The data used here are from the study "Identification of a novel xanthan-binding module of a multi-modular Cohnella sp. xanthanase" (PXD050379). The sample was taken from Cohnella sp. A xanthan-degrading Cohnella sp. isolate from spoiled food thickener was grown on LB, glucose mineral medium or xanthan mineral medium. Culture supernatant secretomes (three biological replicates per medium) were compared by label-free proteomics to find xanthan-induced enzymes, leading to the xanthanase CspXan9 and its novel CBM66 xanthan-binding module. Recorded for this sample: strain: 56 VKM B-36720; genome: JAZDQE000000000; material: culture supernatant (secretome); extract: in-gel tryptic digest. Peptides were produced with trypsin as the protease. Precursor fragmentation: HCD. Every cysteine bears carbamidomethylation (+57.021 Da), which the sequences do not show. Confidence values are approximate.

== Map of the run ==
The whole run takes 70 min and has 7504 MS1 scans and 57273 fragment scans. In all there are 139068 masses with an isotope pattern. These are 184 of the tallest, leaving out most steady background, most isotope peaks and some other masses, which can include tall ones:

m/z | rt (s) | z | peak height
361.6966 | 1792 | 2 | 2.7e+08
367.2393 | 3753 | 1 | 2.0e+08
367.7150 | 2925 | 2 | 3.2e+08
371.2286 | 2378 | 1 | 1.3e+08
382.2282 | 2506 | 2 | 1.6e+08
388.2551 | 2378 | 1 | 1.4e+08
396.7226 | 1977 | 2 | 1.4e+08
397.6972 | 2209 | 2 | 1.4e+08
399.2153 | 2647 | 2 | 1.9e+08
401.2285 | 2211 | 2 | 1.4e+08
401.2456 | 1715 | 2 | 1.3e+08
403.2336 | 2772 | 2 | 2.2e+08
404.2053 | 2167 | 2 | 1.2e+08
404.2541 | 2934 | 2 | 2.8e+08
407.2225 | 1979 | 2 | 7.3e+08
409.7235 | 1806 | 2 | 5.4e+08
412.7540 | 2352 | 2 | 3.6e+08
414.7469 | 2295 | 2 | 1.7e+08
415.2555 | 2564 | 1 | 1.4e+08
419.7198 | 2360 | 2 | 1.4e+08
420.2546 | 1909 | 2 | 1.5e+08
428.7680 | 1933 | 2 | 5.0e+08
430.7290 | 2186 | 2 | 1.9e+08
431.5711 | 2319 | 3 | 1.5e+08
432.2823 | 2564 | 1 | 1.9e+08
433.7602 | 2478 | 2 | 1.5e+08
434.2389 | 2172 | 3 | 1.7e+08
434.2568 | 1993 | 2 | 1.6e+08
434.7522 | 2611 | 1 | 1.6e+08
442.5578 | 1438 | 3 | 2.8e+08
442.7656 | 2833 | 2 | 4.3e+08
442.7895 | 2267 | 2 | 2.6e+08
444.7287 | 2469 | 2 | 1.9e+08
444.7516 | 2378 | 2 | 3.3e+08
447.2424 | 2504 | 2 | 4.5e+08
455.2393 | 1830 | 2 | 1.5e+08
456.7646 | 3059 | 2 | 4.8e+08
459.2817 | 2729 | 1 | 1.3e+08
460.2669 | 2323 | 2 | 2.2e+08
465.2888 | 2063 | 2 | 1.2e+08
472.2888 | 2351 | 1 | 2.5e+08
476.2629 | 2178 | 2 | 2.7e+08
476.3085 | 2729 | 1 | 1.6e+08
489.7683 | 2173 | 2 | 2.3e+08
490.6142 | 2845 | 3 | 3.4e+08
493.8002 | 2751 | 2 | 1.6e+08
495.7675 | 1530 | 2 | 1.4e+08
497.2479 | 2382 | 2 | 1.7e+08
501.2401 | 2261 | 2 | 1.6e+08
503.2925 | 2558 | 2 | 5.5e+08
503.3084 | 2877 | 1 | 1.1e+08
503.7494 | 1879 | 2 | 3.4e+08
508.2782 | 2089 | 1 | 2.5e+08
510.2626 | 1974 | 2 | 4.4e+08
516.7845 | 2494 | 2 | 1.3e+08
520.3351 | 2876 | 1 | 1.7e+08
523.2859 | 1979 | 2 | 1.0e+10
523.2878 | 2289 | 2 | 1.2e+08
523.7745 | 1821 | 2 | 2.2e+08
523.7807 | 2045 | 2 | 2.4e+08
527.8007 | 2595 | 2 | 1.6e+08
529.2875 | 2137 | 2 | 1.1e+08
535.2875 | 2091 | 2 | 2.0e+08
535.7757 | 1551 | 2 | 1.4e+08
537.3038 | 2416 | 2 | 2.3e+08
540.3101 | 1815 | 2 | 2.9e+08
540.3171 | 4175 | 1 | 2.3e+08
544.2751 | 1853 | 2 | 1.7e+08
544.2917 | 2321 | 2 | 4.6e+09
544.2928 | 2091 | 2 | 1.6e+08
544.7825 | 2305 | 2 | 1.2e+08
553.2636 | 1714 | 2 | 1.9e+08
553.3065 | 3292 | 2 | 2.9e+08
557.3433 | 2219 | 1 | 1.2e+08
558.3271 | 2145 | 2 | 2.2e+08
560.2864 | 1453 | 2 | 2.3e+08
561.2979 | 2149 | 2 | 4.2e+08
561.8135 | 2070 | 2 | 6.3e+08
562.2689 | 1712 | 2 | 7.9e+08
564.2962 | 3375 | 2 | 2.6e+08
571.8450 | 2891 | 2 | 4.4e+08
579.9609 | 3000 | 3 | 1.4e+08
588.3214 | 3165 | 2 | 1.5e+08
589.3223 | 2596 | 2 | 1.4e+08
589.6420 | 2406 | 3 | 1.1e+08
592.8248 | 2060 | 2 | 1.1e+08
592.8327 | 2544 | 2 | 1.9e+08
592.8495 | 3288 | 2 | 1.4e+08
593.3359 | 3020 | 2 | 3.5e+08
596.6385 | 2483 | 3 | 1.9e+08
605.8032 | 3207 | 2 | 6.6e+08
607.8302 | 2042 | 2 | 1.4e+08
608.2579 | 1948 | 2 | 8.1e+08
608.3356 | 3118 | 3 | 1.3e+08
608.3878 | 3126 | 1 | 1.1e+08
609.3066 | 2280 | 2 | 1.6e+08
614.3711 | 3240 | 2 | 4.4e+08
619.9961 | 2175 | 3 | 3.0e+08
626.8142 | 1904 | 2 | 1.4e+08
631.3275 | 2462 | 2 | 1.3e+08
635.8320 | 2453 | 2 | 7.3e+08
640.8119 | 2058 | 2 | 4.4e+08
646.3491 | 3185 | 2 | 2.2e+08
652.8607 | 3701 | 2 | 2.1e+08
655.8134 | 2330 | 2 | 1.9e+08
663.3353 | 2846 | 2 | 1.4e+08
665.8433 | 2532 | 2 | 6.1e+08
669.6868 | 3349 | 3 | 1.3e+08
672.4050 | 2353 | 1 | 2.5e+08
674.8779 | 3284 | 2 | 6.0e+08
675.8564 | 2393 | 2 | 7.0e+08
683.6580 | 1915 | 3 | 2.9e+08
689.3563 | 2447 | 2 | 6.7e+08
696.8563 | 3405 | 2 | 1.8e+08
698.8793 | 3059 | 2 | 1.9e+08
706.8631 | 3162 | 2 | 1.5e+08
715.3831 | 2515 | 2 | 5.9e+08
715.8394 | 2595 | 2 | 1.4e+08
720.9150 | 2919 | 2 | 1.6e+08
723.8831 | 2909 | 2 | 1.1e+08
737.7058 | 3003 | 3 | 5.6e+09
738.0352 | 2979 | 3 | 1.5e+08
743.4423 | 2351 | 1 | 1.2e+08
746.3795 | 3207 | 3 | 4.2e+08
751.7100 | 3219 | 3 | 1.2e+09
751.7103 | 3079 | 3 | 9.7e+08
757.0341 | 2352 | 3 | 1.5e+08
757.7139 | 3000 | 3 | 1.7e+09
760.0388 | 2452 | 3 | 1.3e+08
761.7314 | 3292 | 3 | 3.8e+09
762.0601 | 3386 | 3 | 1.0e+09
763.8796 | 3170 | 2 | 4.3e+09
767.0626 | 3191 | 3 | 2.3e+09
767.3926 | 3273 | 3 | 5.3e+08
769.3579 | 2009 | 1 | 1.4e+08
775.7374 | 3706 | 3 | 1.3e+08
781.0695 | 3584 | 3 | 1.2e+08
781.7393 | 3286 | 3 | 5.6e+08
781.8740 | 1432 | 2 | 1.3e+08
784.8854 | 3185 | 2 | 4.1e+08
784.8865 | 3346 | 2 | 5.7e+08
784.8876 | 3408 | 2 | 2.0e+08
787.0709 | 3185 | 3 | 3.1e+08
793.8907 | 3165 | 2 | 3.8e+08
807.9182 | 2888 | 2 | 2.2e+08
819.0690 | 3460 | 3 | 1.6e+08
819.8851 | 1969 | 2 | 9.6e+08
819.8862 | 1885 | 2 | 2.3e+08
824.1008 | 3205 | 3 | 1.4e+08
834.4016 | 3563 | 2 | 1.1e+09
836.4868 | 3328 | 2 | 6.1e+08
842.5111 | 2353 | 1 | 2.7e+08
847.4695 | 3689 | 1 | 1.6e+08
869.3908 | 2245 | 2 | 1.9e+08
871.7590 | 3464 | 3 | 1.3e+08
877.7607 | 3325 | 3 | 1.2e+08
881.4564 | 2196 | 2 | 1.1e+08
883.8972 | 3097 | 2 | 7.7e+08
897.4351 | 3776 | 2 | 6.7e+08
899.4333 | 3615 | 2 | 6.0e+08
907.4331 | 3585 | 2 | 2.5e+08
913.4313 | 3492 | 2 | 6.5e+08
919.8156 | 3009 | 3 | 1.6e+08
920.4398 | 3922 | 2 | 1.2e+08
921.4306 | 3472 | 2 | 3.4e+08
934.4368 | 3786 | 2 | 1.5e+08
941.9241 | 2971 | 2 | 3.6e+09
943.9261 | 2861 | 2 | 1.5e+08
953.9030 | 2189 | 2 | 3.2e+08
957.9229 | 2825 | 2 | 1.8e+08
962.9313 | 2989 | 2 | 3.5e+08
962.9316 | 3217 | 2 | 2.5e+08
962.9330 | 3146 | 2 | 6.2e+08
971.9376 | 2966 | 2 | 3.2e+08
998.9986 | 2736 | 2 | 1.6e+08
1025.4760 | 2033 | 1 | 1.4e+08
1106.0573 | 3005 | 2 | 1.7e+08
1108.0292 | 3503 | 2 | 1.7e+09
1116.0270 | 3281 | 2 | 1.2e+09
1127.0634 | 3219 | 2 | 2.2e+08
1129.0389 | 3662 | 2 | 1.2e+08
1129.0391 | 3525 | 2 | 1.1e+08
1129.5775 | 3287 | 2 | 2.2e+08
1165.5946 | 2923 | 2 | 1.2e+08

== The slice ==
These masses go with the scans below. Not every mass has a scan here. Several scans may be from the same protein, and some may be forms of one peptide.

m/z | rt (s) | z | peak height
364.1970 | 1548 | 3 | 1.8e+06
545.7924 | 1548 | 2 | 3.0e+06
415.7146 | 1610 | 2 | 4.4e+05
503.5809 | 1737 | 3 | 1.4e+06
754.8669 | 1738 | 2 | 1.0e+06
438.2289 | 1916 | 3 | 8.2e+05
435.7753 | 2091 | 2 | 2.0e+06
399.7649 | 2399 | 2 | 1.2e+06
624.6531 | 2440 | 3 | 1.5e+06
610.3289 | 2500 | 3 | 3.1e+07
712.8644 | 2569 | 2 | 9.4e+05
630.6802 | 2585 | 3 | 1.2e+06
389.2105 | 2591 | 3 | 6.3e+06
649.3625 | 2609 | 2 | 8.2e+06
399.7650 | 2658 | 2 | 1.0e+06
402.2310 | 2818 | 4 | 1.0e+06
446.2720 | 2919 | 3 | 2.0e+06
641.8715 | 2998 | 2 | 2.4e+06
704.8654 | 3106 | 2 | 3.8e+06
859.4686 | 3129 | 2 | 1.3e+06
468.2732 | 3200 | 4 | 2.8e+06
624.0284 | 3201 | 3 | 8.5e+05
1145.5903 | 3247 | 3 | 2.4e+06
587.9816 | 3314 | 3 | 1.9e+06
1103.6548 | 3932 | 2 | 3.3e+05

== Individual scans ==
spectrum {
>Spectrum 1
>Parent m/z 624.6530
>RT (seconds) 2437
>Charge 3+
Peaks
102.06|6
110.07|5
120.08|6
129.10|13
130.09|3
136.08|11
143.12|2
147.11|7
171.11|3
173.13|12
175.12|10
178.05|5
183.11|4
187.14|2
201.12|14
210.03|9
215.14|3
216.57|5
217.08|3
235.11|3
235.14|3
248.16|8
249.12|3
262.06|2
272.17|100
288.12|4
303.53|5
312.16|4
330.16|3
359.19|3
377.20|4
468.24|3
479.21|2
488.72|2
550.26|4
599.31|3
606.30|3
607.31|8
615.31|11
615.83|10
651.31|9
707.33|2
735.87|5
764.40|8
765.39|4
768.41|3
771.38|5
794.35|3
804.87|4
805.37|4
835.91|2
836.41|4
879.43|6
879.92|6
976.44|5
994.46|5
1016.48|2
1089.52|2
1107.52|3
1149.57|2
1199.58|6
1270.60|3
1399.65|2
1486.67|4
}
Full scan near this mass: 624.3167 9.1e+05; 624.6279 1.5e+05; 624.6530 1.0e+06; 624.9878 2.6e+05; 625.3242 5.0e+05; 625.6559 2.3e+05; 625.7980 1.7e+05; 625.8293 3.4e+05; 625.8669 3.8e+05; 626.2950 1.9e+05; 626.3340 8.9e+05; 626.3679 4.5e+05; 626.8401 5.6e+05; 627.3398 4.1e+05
Matches:
  LSEAPSHGQSIITYDPR as its M+1 isotope | confident, 99%
Peak assignments: 102.06 imm. E; 110.07 imm. H; 136.08 imm. Y; 173.13 a2; 175.12 y1; 183.11 b2-18; 187.14 int IT-28; 201.12 b2; 215.14 int IT; 217.08 int SE; 272.17 y2; 288.12 int SEA; 312.16 b3-18; 330.16 b3; 488.72 b10-18^2+; 550.26 y4; 651.31 y5; 735.87 y13^2+; 764.40 y6; 771.38 y14^2+; 835.91 y15^2+; 836.41 y15^2+ iso1; 879.43 y16^2+; 976.44 b10-18; 994.46 b10; 1089.52 b11-18; 1107.52 b11; 1149.57 y10

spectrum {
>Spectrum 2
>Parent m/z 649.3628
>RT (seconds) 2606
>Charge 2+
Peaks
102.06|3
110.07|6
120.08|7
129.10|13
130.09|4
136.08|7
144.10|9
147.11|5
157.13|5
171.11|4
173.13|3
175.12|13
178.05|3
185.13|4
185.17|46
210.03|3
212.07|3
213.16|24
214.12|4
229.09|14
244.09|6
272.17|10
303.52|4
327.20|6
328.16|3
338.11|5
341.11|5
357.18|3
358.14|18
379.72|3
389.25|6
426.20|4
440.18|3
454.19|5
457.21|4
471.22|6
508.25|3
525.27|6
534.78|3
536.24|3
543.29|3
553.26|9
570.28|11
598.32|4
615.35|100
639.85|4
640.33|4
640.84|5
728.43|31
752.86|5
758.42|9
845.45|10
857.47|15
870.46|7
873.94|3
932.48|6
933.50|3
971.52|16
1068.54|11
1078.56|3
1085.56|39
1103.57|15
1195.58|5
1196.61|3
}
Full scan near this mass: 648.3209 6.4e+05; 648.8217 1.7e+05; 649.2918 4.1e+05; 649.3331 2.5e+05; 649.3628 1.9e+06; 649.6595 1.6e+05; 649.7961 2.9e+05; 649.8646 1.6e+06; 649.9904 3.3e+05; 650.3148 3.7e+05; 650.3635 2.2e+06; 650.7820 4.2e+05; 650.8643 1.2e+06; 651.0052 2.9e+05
Matches:
  IVNNEIPETLR | confident, 99%
Peak assignments: 102.06 imm. E; 175.12 y1; 185.17 a2; 213.16 b2; 214.12 int VN; 229.09 int NN; 244.09 int NE; 327.20 b3; 357.18 int NEI; 358.14 int NNE; 389.25 y3; 471.22 int NNEI; 553.26 b5-17; 570.28 b5; 598.32 y5-17; 615.35 y5; 640.84 p-17^2+; 728.43 y6; 857.47 y7; 971.52 y8; 1068.54 y9-17; 1085.56 y9

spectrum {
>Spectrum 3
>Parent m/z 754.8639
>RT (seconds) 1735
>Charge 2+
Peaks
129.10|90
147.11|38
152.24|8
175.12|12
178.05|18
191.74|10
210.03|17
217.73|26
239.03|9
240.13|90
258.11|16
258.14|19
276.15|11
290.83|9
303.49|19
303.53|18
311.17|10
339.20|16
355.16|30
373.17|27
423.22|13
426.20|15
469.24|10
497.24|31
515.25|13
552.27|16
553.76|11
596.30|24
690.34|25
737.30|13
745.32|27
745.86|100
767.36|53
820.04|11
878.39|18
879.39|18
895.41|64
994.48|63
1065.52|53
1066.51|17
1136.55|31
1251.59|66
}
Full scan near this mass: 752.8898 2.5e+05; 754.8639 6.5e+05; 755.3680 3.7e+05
Matches:
  EKDAAVQSQEFEK | fairly confident, 90%
Peak assignments: 129.10 y1-18; 147.11 y1; 240.13 b2-18; 258.11 int QE; 258.14 b2; 276.15 y2; 355.16 b3-18; 373.17 b3; 423.22 y3; 426.20 b4-18; 497.24 b5-18; 515.25 b5; 552.27 y4; 596.30 b6-18; 690.34 y12^2+; 745.86 p-18^2+; 767.36 y6; 878.39 y7-17; 879.39 y7-17 iso1; 895.41 y7; 994.48 y8; 1065.52 y9; 1136.55 y10; 1251.59 y11

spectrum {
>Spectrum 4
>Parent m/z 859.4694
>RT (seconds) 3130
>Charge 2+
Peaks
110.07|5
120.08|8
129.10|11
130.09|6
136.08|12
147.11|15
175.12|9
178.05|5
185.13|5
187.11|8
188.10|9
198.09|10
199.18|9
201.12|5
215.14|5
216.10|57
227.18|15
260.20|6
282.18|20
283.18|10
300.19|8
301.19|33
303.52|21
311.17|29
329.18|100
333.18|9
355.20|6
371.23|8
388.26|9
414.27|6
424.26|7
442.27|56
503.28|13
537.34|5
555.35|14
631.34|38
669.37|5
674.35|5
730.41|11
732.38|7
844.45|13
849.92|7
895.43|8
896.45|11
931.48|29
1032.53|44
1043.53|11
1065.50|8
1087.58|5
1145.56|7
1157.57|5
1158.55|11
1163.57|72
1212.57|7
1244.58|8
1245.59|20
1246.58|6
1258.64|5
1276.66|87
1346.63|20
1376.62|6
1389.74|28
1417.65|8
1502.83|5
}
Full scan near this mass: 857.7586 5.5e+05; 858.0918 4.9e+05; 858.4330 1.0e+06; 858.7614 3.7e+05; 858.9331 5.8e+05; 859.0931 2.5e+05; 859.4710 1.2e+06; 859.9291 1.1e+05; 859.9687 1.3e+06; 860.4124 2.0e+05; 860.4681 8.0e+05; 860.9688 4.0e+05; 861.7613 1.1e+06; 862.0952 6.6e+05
Matches:
  NTLIIMTSNVGADQIK | confident, 99%
Peak assignments: 129.10 y1-18; 130.09 y1-17; 147.11 y1; 188.10 a2; 198.09 b2-18; 199.18 int LI-28; 215.14 int TL; 216.10 b2; 227.18 int LI; 260.20 y2; 301.19 a3; 311.17 b3-18; 329.18 b3; 371.23 y3-17; 388.26 y3; 414.27 a4; 424.26 b4-18; 442.27 b4; 503.28 y4; 537.34 b5-18; 555.35 b5; 631.34 y6; 730.41 y7; 844.45 y8; 931.48 y9; 1032.53 y10; 1087.58 b10; 1145.56 y11-18; 1163.57 y11; 1258.64 y12-18; 1276.66 y12; 1389.74 y13; 1502.83 y14

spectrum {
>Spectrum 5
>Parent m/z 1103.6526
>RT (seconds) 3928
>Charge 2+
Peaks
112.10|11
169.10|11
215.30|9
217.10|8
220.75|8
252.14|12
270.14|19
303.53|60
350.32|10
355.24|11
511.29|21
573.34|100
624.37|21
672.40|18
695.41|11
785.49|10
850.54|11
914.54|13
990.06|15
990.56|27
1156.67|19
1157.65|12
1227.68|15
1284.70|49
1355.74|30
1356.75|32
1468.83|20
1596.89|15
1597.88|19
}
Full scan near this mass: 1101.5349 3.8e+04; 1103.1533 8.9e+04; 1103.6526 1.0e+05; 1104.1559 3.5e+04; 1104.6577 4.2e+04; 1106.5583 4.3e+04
Matches:
  LIPATIQLAGAEIELVPTISR as its M+1 isotope | confident, 99%
Peak assignments: 169.10 int PA; 252.14 int PAT-18; 270.14 int PAT; 355.24 int IQL; 511.29 int PATIQ; 573.34 y5; 624.37 int PATIQL; 672.40 y6; 785.49 y7; 850.54 b8; 914.54 y8; 990.06 y19^2+; 990.56 y19^2+ iso1; 1156.67 y10; 1227.68 y11; 1284.70 y12; 1355.74 y13; 1468.83 y14; 1596.89 y15; 1597.88 y15 iso1

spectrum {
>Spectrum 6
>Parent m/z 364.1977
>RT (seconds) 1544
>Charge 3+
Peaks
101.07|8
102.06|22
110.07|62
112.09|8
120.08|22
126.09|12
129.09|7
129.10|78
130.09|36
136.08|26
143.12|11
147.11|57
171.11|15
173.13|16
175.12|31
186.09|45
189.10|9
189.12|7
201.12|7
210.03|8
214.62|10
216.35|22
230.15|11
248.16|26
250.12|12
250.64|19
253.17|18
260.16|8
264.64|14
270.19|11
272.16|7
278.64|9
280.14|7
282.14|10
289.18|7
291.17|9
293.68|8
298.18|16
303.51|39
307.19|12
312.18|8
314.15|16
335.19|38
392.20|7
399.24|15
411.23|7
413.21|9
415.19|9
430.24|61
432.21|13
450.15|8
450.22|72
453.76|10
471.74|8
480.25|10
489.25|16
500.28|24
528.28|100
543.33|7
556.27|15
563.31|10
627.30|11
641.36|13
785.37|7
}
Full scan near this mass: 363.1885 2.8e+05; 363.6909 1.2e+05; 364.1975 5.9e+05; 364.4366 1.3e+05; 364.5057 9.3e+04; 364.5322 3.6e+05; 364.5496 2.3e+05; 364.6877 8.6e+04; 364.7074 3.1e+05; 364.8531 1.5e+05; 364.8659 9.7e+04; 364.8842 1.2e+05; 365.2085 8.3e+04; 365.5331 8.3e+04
Matches:
  IREELDSTK | confident, 99%
Peak assignments: 102.06 imm. E; 112.09 imm. R-17; 129.10 y1-18; 130.09 y1-17; 147.11 y1; 230.15 y2-18; 248.16 y2; 253.17 b2-17; 264.64 b4^2+; 270.19 b2; 312.18 b5-18^2+; 335.19 y3; 399.24 b3; 413.21 b7-18^2+; 415.19 int REE; 432.21 y4-18; 450.22 y4; 480.25 y8-18^2+; 489.25 y8^2+; 500.28 a4; 528.28 b4; 563.31 y5; 641.36 b5

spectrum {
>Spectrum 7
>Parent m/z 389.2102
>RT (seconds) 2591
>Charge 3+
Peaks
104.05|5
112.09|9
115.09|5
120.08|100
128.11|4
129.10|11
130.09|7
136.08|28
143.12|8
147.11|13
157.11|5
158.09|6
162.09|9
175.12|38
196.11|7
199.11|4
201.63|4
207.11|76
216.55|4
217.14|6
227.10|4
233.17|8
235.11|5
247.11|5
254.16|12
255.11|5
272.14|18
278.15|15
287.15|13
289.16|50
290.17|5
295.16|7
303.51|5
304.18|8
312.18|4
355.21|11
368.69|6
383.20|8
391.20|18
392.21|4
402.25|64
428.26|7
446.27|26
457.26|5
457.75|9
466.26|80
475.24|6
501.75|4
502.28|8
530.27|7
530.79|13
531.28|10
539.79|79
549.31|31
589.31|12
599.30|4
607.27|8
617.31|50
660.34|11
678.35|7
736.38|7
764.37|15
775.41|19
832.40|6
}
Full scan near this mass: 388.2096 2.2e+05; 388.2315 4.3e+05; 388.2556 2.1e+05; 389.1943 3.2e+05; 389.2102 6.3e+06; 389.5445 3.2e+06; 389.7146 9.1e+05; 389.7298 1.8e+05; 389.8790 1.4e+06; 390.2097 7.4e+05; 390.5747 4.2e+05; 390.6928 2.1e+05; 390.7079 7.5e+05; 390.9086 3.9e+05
Matches:
  SFRPEFLNR | confident, 99%
Peak assignments: 112.09 imm. R-17; 120.08 imm. F; 157.11 y1-18; 158.09 y1-17; 175.12 y1; 196.11 b3^2+; 199.11 int PE-28; 201.63 y3^2+; 207.11 a2; 227.10 int PE; 235.11 b2; 254.16 int RP; 272.14 y2-17; 289.16 y2; 304.18 int FR; 383.20 p-18^3+; 402.25 y3; 457.26 y7-18^2+; 457.75 y7-17^2+; 466.26 y7^2+; 530.27 int FRPE; 530.79 y8-18^2+; 531.28 y8-17^2+; 539.79 y8^2+; 549.31 y4; 589.31 a5; 599.30 b5-18; 617.31 b5; 660.34 y5-18; 678.35 y5; 736.38 a6; 764.37 b6; 775.41 y6

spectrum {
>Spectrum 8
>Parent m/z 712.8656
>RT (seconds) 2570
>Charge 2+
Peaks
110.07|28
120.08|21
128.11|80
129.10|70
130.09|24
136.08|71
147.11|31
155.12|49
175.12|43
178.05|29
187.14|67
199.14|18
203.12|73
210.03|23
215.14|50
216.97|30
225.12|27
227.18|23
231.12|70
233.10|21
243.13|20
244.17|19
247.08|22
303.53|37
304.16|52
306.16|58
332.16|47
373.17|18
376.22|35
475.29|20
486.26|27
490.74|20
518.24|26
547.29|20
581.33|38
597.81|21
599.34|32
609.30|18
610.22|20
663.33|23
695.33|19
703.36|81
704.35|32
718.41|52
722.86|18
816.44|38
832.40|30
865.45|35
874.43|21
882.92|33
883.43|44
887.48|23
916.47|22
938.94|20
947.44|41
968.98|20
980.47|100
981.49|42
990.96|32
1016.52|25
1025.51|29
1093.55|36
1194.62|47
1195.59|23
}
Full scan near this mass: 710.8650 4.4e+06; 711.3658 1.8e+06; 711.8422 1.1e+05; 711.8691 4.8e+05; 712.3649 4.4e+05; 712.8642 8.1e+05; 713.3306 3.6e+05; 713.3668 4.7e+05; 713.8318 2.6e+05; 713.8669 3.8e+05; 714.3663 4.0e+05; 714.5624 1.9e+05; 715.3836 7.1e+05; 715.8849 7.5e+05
Matches:
  VMTLDM(+15.99)GSVVAGTK | confident, 99%
Peak assignments: 129.10 y1-18; 130.09 y1-17; 147.11 y1; 203.12 a2; 231.12 b2; 332.16 b3; 376.22 y4; 475.29 y5; 490.74 y10^2+; 547.29 y11^2+; 597.81 y12^2+; 663.33 y13^2+; 704.35 p-17^2+; 718.41 y8; 865.45 y9; 980.47 y10; 1093.55 y11; 1194.62 y12

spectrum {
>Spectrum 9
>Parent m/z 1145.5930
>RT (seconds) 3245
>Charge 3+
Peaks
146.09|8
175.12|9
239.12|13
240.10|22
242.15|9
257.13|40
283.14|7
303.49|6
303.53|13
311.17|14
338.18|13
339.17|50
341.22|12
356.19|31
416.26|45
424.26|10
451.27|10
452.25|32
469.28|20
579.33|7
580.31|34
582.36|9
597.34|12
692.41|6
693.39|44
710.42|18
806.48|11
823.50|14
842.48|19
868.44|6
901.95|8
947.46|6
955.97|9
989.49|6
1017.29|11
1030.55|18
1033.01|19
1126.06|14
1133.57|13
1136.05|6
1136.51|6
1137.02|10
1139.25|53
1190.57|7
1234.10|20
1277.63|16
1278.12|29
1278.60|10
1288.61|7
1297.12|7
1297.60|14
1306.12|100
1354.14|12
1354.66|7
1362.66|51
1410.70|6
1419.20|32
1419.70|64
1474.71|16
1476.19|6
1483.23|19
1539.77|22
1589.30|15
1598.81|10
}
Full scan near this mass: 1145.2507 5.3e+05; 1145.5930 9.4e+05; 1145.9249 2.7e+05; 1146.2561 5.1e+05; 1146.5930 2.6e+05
Matches:
  QQVLQLLGSSESVSQNHGPSNNVSTPTLDGLAR as its M+1 isotope | confident, 99%
Peak assignments: 175.12 y1; 239.12 b2-18; 240.10 b2-17; 242.15 int LQ; 257.13 b2; 338.18 b3-18; 339.17 b3-17; 341.22 int QVL; 356.19 b3; 416.26 y4; 451.27 b4-18; 452.25 b4-17; 469.28 b4; 579.33 b5-18; 580.31 b5-17; 597.34 b5; 692.41 b6-18; 693.39 b6-17; 710.42 b6; 806.48 b7-17; 823.50 b7; 842.48 y8; 868.44 y17^2+; 989.49 y19^2+; 1030.55 y10; 1033.01 y20^2+; 1126.06 y22^2+; 1139.25 p-18^3+; 1190.57 y23^2+; 1234.10 y24^2+; 1277.63 y25^2+; 1297.12 y26-18^2+; 1297.60 y26-17^2+; 1306.12 y26^2+; 1354.14 y27-17^2+; 1362.66 y27^2+; 1410.70 y28-17^2+; 1419.20 y28^2+; 1419.70 y28^2+ iso1; 1474.71 y29-17^2+; 1483.23 y29^2+; 1539.77 y30^2+; 1589.30 y31^2+; 1598.81 y16

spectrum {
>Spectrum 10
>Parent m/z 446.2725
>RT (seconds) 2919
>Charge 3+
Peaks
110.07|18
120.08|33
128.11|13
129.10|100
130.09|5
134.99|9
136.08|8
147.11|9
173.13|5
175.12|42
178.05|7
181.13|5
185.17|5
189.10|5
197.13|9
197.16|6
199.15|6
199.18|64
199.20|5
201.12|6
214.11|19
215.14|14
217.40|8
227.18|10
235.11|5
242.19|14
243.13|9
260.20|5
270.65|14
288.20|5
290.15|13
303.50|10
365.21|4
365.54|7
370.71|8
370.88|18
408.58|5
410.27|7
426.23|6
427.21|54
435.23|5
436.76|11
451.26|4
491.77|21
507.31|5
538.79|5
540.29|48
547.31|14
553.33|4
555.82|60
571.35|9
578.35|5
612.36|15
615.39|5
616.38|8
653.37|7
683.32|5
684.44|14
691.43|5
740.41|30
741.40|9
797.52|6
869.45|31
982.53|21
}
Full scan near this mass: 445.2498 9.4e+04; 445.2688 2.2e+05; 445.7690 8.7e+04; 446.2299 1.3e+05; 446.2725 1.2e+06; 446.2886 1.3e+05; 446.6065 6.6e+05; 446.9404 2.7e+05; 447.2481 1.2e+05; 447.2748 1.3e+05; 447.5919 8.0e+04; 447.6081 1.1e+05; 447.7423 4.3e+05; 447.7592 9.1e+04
Matches:
  LLKLESILHDR | confident, 99%
Peak assignments: 110.07 imm. H; 173.13 int SI-28; 175.12 y1; 199.18 a2; 201.12 int SI; 214.11 y3^2+; 215.14 int LE-28; 227.18 b2; 242.19 int LK; 243.13 int LE; 270.65 y4^2+; 290.15 y2; 370.71 y6^2+; 370.88 y9^3+; 408.58 y10^3+; 426.23 y7-18^2+; 427.21 y3; 435.23 y7^2+; 451.26 int SILH; 491.77 y8^2+; 540.29 y4; 547.31 y9-17^2+; 555.82 y9^2+; 612.36 y10^2+; 653.37 y5; 684.44 b6; 740.41 y6; 797.52 b7; 869.45 y7; 982.53 y8

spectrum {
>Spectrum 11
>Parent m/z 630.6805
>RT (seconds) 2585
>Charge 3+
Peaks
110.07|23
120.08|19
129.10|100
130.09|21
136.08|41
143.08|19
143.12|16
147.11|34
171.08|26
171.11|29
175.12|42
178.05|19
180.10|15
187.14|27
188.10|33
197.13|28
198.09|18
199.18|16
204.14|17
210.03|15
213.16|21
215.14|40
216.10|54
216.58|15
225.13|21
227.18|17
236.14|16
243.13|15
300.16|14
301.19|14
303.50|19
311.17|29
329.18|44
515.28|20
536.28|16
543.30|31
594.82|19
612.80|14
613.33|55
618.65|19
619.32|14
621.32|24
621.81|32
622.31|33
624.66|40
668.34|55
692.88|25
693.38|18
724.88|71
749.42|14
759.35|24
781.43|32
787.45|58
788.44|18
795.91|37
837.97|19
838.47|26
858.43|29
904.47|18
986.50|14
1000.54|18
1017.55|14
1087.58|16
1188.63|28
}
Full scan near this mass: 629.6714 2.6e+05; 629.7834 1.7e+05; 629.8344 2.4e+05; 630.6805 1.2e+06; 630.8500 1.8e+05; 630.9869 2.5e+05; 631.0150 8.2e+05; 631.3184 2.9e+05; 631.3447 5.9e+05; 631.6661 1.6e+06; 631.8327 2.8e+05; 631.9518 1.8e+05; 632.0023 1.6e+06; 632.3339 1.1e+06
Matches:
  NTLIIM(+15.99)TSNVGADQIKR | confident, 99%
Peak assignments: 175.12 y1; 188.10 a2; 198.09 b2-18; 216.10 b2; 301.19 a3; 311.17 b3-18; 329.18 b3; 594.82 y11^2+; 668.34 y12^2+; 692.88 y13-64^2+; 724.88 y13^2+; 781.43 y14^2+; 787.45 y7; 837.97 y15^2+; 838.47 y15^2+ iso1; 986.50 b9-18; 1000.54 y9; 1087.58 y10; 1188.63 y11

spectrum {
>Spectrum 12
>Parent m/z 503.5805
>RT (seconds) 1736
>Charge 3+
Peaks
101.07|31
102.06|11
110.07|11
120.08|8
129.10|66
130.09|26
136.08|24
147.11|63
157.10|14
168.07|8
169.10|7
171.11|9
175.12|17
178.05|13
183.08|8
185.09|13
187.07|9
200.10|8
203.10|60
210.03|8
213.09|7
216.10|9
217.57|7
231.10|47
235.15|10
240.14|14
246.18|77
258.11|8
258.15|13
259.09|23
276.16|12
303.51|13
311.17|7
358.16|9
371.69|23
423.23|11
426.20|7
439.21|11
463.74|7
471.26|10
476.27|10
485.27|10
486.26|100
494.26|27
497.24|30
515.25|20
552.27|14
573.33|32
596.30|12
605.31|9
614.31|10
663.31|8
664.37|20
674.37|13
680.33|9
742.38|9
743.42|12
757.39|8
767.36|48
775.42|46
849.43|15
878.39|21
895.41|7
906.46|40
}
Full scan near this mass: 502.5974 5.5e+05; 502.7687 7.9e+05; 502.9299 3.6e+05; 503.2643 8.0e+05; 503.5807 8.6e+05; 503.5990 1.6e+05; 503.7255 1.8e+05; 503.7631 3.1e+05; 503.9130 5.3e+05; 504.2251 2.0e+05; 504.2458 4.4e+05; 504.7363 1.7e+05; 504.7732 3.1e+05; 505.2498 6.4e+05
The same neutral mass as scan 3, at another charge and at about the same time. The peaks in common include scan 3's b2, b5, y1, y3, y4 and y6.
Matches:
  EKDAAVQSQEFEK | confident, 99%
Peak assignments: 101.07 imm. Q; 102.06 a1; 120.08 imm. F; 129.10 y1-18; 130.09 y1-17; 147.11 y1; 240.14 b2-18; 258.11 int DAA; 258.15 b2; 371.69 b7^2+; 423.23 y3; 426.20 b4-18; 439.21 y7-18^2+; 497.24 b5-18; 515.25 b5; 552.27 y4; 596.30 b6-18; 614.31 b6; 680.33 y5; 742.38 b7; 767.36 y6; 878.39 y7-17

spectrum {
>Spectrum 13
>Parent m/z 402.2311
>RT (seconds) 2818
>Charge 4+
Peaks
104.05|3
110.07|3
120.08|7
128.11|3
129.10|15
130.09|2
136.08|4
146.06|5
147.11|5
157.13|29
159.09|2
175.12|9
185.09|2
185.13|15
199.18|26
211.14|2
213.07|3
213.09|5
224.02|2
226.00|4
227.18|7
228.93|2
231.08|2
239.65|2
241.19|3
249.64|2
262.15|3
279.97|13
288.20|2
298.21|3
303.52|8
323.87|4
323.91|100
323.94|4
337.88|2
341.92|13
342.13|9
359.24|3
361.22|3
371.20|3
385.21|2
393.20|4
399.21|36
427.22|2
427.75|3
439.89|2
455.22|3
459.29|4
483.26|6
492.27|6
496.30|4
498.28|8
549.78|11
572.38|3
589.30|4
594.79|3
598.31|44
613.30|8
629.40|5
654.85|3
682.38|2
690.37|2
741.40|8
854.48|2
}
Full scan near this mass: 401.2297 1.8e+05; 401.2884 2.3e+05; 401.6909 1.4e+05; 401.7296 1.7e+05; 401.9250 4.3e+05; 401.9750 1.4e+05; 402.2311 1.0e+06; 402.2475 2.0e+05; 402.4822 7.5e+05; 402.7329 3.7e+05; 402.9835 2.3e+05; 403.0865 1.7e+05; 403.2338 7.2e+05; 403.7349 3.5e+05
Matches:
  LLALPDEIKDHVSR | confident, 99%
Peak assignments: 110.07 imm. H; 175.12 y1; 199.18 a2; 227.18 b2; 249.64 y4^2+; 262.15 y2; 298.21 b3; 342.13 int PDE; 361.22 y3; 371.20 y6^2+; 399.21 y10^3+; 427.75 y7^2+; 455.22 int LPDE; 483.26 y8-18^2+; 492.27 y8^2+; 498.28 y4; 549.78 y9^2+; 589.30 y10-18^2+; 598.31 y10^2+; 613.30 y5; 654.85 y11^2+; 690.37 y12^2+; 741.40 y6; 854.48 y7

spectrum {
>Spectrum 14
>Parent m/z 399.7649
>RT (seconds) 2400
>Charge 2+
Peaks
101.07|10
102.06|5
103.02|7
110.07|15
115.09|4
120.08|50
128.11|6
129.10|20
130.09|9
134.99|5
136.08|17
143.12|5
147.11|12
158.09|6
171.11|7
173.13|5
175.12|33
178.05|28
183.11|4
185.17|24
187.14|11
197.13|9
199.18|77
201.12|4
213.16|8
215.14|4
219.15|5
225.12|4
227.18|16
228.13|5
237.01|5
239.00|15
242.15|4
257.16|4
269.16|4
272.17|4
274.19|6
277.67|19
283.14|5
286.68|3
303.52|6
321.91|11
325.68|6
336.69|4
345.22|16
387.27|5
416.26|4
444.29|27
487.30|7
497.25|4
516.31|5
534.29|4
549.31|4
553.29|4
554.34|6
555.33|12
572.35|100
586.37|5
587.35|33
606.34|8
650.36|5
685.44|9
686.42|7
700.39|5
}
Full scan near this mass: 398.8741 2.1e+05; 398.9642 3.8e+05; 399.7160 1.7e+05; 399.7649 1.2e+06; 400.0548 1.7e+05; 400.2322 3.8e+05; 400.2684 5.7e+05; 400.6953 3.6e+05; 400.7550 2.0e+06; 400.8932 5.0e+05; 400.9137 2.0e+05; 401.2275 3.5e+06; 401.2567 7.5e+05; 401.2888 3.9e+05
Matches:
  (+42.01)-KALGLVR | doubtful, 35%
Peak assignments: 143.12 a1; 158.09 y1-17; 171.11 b1; 175.12 y1; 225.12 b2-17; 242.15 b2; 257.16 y2-17; 274.19 y2; 387.27 y3; 444.29 y4

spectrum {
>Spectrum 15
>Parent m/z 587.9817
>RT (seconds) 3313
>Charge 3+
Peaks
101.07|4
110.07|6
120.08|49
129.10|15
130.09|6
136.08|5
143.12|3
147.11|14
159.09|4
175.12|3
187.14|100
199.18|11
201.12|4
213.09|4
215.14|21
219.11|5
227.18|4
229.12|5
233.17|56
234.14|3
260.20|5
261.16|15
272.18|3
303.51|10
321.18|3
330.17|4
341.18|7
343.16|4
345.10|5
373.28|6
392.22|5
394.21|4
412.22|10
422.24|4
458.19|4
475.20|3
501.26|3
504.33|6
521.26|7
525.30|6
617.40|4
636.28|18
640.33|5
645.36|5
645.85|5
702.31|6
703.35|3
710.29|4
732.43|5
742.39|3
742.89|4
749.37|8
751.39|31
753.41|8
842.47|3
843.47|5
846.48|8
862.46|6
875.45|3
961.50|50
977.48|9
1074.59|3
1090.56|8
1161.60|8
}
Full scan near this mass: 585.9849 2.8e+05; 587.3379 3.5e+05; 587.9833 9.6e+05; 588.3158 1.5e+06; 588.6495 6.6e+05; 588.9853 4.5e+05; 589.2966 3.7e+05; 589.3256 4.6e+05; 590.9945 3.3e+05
Matches:
  FLPDKAIDLIDEASSK | confident, 99%
Peak assignments: 120.08 imm. F; 129.10 y1-18; 130.09 y1-17; 147.11 y1; 233.17 a2; 234.14 y2; 261.16 b2; 321.18 y3; 341.18 int PDK; 392.22 y4; 412.22 int PDKA; 501.26 y14^3+; 521.26 y5; 525.30 int PDKAI; 636.28 y6; 640.33 int PDKAID; 742.39 y14-18^2+; 742.89 y14-17^2+; 749.37 y7; 751.39 y14^2+; 862.46 y8; 977.48 y9; 1090.56 y10; 1161.60 y11

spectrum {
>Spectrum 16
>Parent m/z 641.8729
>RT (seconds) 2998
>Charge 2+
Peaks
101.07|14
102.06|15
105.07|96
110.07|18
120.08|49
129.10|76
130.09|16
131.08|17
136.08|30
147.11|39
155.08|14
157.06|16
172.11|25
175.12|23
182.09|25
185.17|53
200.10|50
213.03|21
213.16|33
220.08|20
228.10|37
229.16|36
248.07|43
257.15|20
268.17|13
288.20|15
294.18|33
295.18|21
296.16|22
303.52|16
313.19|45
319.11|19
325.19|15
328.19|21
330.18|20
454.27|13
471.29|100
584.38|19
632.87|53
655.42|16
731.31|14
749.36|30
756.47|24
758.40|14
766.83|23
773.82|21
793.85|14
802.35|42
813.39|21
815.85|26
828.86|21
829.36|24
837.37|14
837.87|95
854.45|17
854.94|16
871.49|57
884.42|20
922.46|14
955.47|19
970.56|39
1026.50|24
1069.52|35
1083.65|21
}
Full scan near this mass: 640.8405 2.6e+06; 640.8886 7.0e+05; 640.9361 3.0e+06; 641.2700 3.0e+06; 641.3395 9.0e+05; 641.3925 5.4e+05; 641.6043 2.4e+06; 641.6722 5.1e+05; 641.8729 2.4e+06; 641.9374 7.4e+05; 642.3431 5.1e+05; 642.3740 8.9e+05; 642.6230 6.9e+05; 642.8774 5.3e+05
Matches:
  QAIVDTALPNLK | confident, 99%
Peak assignments: 101.07 a1; 129.10 y1-18; 130.09 y1-17; 147.11 y1; 172.11 a2; 182.09 b2-18; 200.10 b2; 295.18 b3-18; 296.16 b3-17; 313.19 b3; 325.19 int LPN; 328.19 int IVD; 454.27 y4-17; 471.29 y4; 584.38 y5; 632.87 p-18^2+; 655.42 y6; 871.49 y8; 970.56 y9; 1083.65 y10

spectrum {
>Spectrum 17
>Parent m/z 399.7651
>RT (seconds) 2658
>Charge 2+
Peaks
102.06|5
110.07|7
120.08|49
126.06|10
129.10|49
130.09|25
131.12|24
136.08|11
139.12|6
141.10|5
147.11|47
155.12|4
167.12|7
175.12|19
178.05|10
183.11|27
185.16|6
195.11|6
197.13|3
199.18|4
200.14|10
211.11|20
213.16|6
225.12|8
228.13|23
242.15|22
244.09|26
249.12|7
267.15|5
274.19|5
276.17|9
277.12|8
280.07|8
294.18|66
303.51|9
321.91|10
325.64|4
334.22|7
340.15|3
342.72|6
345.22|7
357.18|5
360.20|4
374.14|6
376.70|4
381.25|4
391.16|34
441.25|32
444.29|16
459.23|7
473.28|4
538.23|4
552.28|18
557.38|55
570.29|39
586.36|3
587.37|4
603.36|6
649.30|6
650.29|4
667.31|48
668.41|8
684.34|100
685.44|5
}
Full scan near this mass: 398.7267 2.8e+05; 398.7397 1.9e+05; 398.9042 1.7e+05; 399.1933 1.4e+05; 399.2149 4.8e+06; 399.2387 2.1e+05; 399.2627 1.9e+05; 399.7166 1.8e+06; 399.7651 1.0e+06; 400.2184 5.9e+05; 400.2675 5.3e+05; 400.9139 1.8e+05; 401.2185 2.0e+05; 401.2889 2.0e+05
Matches: none found

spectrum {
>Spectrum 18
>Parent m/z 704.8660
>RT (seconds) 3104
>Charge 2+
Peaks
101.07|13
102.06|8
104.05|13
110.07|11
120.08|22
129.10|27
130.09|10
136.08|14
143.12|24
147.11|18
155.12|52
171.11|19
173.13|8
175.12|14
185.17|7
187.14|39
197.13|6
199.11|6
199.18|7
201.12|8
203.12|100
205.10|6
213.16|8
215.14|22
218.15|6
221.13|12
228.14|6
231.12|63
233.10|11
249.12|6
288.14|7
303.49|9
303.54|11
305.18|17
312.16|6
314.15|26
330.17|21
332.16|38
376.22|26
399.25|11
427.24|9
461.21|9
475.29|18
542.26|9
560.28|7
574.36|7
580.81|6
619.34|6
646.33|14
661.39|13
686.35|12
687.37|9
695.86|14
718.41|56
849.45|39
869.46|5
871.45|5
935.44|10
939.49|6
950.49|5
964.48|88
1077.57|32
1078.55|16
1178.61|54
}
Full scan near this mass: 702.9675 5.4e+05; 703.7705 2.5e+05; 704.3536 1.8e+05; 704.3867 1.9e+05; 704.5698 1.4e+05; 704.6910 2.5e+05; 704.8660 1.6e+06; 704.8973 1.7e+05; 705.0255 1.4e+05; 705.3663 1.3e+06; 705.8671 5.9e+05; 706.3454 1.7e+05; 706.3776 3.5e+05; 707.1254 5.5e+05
Relative to scan 8, this peptide measures about 16.00 Da lighter. Shared peaks include that scan's b2, b3, y1, y4, y5 and y8. Moved by the same mass: scan 8's y9 to 849.45, y10 to 964.48, y11 to 1077.57, y12 to 1178.61.
Matches:
  VMTLDMGSVVAGTK | confident, 99%
Peak assignments: 104.05 imm. M; 129.10 y1-18; 130.09 y1-17; 143.12 int VA-28; 147.11 y1; 171.11 int VA; 187.14 int TL-28; 197.13 int TL-18; 203.12 a2; 205.10 int MT-28; 215.14 int TL; 228.14 int VAG; 231.12 b2; 233.10 int MT; 305.18 y3; 312.16 int TLD-18; 314.15 b3-18; 330.17 int TLD; 332.16 b3; 376.22 y4; 427.24 b4-18; 461.21 int MTLD; 475.29 y5; 542.26 b5-18; 560.28 b5; 574.36 y6; 580.81 y12-18^2+; 646.33 y13-18^2+; 661.39 y7; 695.86 p-18^2+; 718.41 y8; 849.45 y9; 964.48 y10; 1077.57 y11; 1178.61 y12

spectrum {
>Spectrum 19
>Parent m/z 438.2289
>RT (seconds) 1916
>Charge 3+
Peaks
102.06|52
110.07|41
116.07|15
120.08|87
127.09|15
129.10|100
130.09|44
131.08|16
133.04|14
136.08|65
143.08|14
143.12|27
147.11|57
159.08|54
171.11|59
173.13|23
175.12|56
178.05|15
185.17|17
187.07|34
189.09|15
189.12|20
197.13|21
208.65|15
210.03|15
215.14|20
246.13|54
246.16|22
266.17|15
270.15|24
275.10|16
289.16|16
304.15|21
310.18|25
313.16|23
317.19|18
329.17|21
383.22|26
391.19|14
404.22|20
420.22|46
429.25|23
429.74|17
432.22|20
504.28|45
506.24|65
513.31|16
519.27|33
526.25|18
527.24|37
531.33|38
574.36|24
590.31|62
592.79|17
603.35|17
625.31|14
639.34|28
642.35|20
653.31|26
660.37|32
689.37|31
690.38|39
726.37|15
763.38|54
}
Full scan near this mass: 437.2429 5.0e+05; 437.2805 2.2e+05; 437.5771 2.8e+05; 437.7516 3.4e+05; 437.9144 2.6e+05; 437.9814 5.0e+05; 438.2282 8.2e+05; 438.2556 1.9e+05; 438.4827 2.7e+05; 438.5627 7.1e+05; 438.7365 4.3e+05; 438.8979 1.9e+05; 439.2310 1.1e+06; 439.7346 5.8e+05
Matches:
  YRGEFEDRLK | confident, 99%
Peak assignments: 102.06 imm. E; 120.08 imm. F; 129.10 y1-18; 130.09 y1-17; 136.08 imm. Y; 147.11 y1; 208.65 y3^2+; 266.17 y4^2+; 404.22 y6^2+; 432.22 p-18^3+; 506.24 b4; 513.31 y4-18; 527.24 b8^2+; 531.33 y4; 625.31 a5; 642.35 y5-18; 653.31 b5; 660.37 y5

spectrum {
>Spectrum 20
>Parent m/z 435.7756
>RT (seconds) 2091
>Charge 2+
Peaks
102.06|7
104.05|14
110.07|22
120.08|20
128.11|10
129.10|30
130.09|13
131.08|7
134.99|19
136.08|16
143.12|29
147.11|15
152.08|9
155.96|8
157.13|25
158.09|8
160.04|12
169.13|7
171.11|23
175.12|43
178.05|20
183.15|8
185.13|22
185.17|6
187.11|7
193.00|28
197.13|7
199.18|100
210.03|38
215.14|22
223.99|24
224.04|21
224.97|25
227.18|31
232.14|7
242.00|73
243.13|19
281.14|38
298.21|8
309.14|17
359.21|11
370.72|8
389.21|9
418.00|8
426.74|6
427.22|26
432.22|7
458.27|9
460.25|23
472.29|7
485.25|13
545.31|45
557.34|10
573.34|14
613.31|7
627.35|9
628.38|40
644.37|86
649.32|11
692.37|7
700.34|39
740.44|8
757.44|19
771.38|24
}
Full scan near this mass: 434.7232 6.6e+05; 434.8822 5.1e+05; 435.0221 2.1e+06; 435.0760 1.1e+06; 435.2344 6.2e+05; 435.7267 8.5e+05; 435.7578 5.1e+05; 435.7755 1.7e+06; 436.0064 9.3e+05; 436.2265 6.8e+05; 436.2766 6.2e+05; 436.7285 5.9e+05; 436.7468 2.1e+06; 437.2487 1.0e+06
Matches:
  IIAIANQK | fairly confident, 90%
Peak assignments: 129.10 y1-18; 130.09 y1-17; 147.11 y1; 199.18 a2; 227.18 b2; 298.21 b3; 370.72 y7-17^2+; 389.21 y3; 460.25 y4; 573.34 y5; 627.35 y6-17; 644.37 y6; 740.44 y7-17

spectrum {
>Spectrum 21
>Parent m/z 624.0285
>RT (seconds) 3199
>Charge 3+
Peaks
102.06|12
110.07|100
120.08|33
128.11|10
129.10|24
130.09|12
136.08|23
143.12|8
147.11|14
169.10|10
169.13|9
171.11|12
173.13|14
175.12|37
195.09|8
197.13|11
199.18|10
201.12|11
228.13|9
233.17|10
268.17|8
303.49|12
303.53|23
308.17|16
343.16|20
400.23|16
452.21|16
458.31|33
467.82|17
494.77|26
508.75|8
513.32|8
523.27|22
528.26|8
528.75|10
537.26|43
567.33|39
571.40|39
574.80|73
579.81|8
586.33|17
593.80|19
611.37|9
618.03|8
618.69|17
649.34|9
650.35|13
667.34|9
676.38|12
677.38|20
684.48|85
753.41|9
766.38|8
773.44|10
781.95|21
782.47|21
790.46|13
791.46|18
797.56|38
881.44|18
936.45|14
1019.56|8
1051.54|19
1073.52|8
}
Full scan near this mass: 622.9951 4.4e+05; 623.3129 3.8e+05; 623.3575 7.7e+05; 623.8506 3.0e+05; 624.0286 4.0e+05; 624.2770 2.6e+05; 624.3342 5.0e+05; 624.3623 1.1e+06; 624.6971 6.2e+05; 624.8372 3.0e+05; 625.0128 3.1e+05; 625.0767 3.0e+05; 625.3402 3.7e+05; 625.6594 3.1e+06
Matches:
  LGHNNIGTEHILLGLIR | confident, 99%
Peak assignments: 102.06 imm. E; 110.07 imm. H; 143.12 a2; 171.11 b2; 175.12 y1; 195.09 int GH; 228.13 int NI; 308.17 b3; 458.31 y4; 467.82 y8^2+; 528.26 b10-18^2+; 528.75 b10-17^2+; 537.26 b10^2+; 567.33 y15^3+; 571.40 y5; 586.33 y16^3+; 593.80 b11^2+; 611.37 y11^2+; 618.03 p-18^3+; 649.34 b6; 650.35 b12^2+; 684.48 y6; 773.44 y14-17^2+; 781.95 y14^2+; 797.56 y7; 936.45 b9; 1073.52 b10

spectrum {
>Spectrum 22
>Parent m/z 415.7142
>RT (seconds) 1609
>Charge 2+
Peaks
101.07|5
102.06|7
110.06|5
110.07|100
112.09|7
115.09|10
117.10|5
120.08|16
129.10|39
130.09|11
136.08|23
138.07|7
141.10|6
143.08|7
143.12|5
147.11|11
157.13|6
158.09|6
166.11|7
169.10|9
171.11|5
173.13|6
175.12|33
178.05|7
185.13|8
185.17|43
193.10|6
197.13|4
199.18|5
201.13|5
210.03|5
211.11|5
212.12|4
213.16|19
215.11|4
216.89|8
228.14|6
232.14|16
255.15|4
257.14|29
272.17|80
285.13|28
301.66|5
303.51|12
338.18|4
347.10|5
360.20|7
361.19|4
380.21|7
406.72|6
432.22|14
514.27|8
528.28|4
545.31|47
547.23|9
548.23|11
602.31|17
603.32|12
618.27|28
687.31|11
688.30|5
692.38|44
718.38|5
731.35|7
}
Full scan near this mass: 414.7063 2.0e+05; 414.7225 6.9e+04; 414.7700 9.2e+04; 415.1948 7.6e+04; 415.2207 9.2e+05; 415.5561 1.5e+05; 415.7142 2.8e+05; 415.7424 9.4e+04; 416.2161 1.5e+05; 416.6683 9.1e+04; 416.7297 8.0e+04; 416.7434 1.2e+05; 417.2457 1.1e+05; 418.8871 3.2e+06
Matches:
  VLACDPR | confident, 98%
Peak assignments: 112.09 imm. R-17; 158.09 y1-17; 175.12 y1; 185.17 a2; 213.16 b2; 255.15 y2-17; 272.17 y2; 347.10 int ACD; 547.23 y4; 618.27 y5; 731.35 y6

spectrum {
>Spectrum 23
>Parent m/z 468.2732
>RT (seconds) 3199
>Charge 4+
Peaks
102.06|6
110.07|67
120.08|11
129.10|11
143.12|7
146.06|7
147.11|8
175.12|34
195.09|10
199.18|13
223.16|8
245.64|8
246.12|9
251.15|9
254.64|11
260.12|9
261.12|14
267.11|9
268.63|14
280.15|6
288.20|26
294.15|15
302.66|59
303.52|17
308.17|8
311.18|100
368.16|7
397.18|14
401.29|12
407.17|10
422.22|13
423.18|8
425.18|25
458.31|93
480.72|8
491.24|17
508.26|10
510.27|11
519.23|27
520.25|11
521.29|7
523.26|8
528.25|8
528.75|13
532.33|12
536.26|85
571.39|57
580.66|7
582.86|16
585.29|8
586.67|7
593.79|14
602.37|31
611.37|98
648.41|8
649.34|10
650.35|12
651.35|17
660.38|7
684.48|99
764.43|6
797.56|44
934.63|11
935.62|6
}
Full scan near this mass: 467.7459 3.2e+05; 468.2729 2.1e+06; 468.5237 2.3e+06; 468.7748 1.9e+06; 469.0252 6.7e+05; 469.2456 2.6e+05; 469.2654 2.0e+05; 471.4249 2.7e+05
The same neutral mass as scan 21, at another charge and at about the same time. Recurring here: that scan's b6, b12^2+, y1, y4, y5, y6, y7 and y11^2+.
Matches:
  LGHNNIGTEHILLGLIR | confident, 99%
Peak assignments: 102.06 imm. E; 110.07 imm. H; 143.12 a2; 175.12 y1; 195.09 int GH; 223.16 int HI-28; 251.15 int HI; 260.12 b5-17^2+; 267.11 int EH; 268.63 b5^2+; 288.20 y2; 308.17 b3; 368.16 int TEH; 401.29 y3; 422.22 b4; 423.18 int GHNN; 425.18 int GTEH; 458.31 y4; 508.26 a5; 519.23 b5-17; 528.25 b10-18^2+; 528.75 b10-17^2+; 532.33 y9^2+; 536.26 b5; 571.39 y5; 582.86 y10^2+; 585.29 b11-17^2+; 602.37 y11-18^2+; 611.37 y11^2+; 649.34 b6; 650.35 b12^2+; 684.48 y6; 797.56 y7

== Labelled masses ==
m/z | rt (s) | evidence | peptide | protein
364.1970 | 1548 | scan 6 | IREELDSTK | clpC
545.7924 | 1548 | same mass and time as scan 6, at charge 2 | IREELDSTK | clpC
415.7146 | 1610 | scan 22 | VLACDPR | 2-hydroxyacid dehydrogenase (A0ABT6TRD4)
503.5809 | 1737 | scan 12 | EKDAAVQSQEFEK | clpC
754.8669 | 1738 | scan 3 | EKDAAVQSQEFEK | clpC
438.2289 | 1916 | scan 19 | YRGEFEDRLK | clpC
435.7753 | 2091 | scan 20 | IIAIANQK | AAA family ATPase (A0ABT6TTF9)
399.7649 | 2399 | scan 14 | (+42.01)-KALGLVR (only a guess) | a variant or close relative of AAA family ATPase (A0ABT6TTF9), if the peptide is right
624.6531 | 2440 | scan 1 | LSEAPSHGQSIITYDPR as its M+1 isotope | AAA family ATPase (A0ABT6TTF9)
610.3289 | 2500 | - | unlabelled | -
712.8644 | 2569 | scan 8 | VMTLDM(+15.99)GSVVAGTK | clpC
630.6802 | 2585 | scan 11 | NTLIIM(+15.99)TSNVGADQIKR | clpC
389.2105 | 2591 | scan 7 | SFRPEFLNR | clpC
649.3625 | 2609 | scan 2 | IVNNEIPETLR | clpC
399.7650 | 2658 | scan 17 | unlabelled | -
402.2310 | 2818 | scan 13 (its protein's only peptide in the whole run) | LLALPDEIKDHVSR | ParB/RepB/Spo0J family partition protein (A0ABT6TU84) (rests on one peptide)
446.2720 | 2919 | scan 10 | LLKLESILHDR | clpC
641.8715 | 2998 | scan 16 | QAIVDTALPNLK | AAA family ATPase (A0ABT6TTF9)
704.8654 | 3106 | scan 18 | VMTLDMGSVVAGTK | clpC
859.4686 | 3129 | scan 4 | NTLIIMTSNVGADQIK | clpC
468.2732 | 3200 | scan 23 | LGHNNIGTEHILLGLIR | clpC
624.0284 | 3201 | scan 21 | LGHNNIGTEHILLGLIR | clpC
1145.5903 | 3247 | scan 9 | QQVLQLLGSSESVSQNHGPSNNVSTPTLDGLAR as its M+1 isotope | clpC
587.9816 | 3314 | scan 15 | FLPDKAIDLIDEASSK | clpC
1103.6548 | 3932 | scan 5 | LIPATIQLAGAEIELVPTISR as its M+1 isotope | AAA family ATPase (A0ABT6TTF9)

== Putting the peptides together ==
- Scans 1, 5, 16 and 20: 4 peptides of AAA family ATPase (KB449_31330, A0ABT6TTF9, Cohnella hashimotonis). These scans cover residues 4-11, 72-104 and 219-235 of its 257 residues. Scan 14 may belong here too.
- Scans 2, 3, 4, 6, 7, 8, 9, 10, 11, 12, 15, 18, 19, 21 and 23: 12 peptides of ATP-dependent protease ATP-binding subunit ClpC (clpC, A0ABT6T926, Cohnella hashimotonis). These scans cover residues 24-40, 136-168, 225-235, 239-262, 386-401, 426-438, 449-457, 499-509, 651-667 and 697-705 of its 822 residues.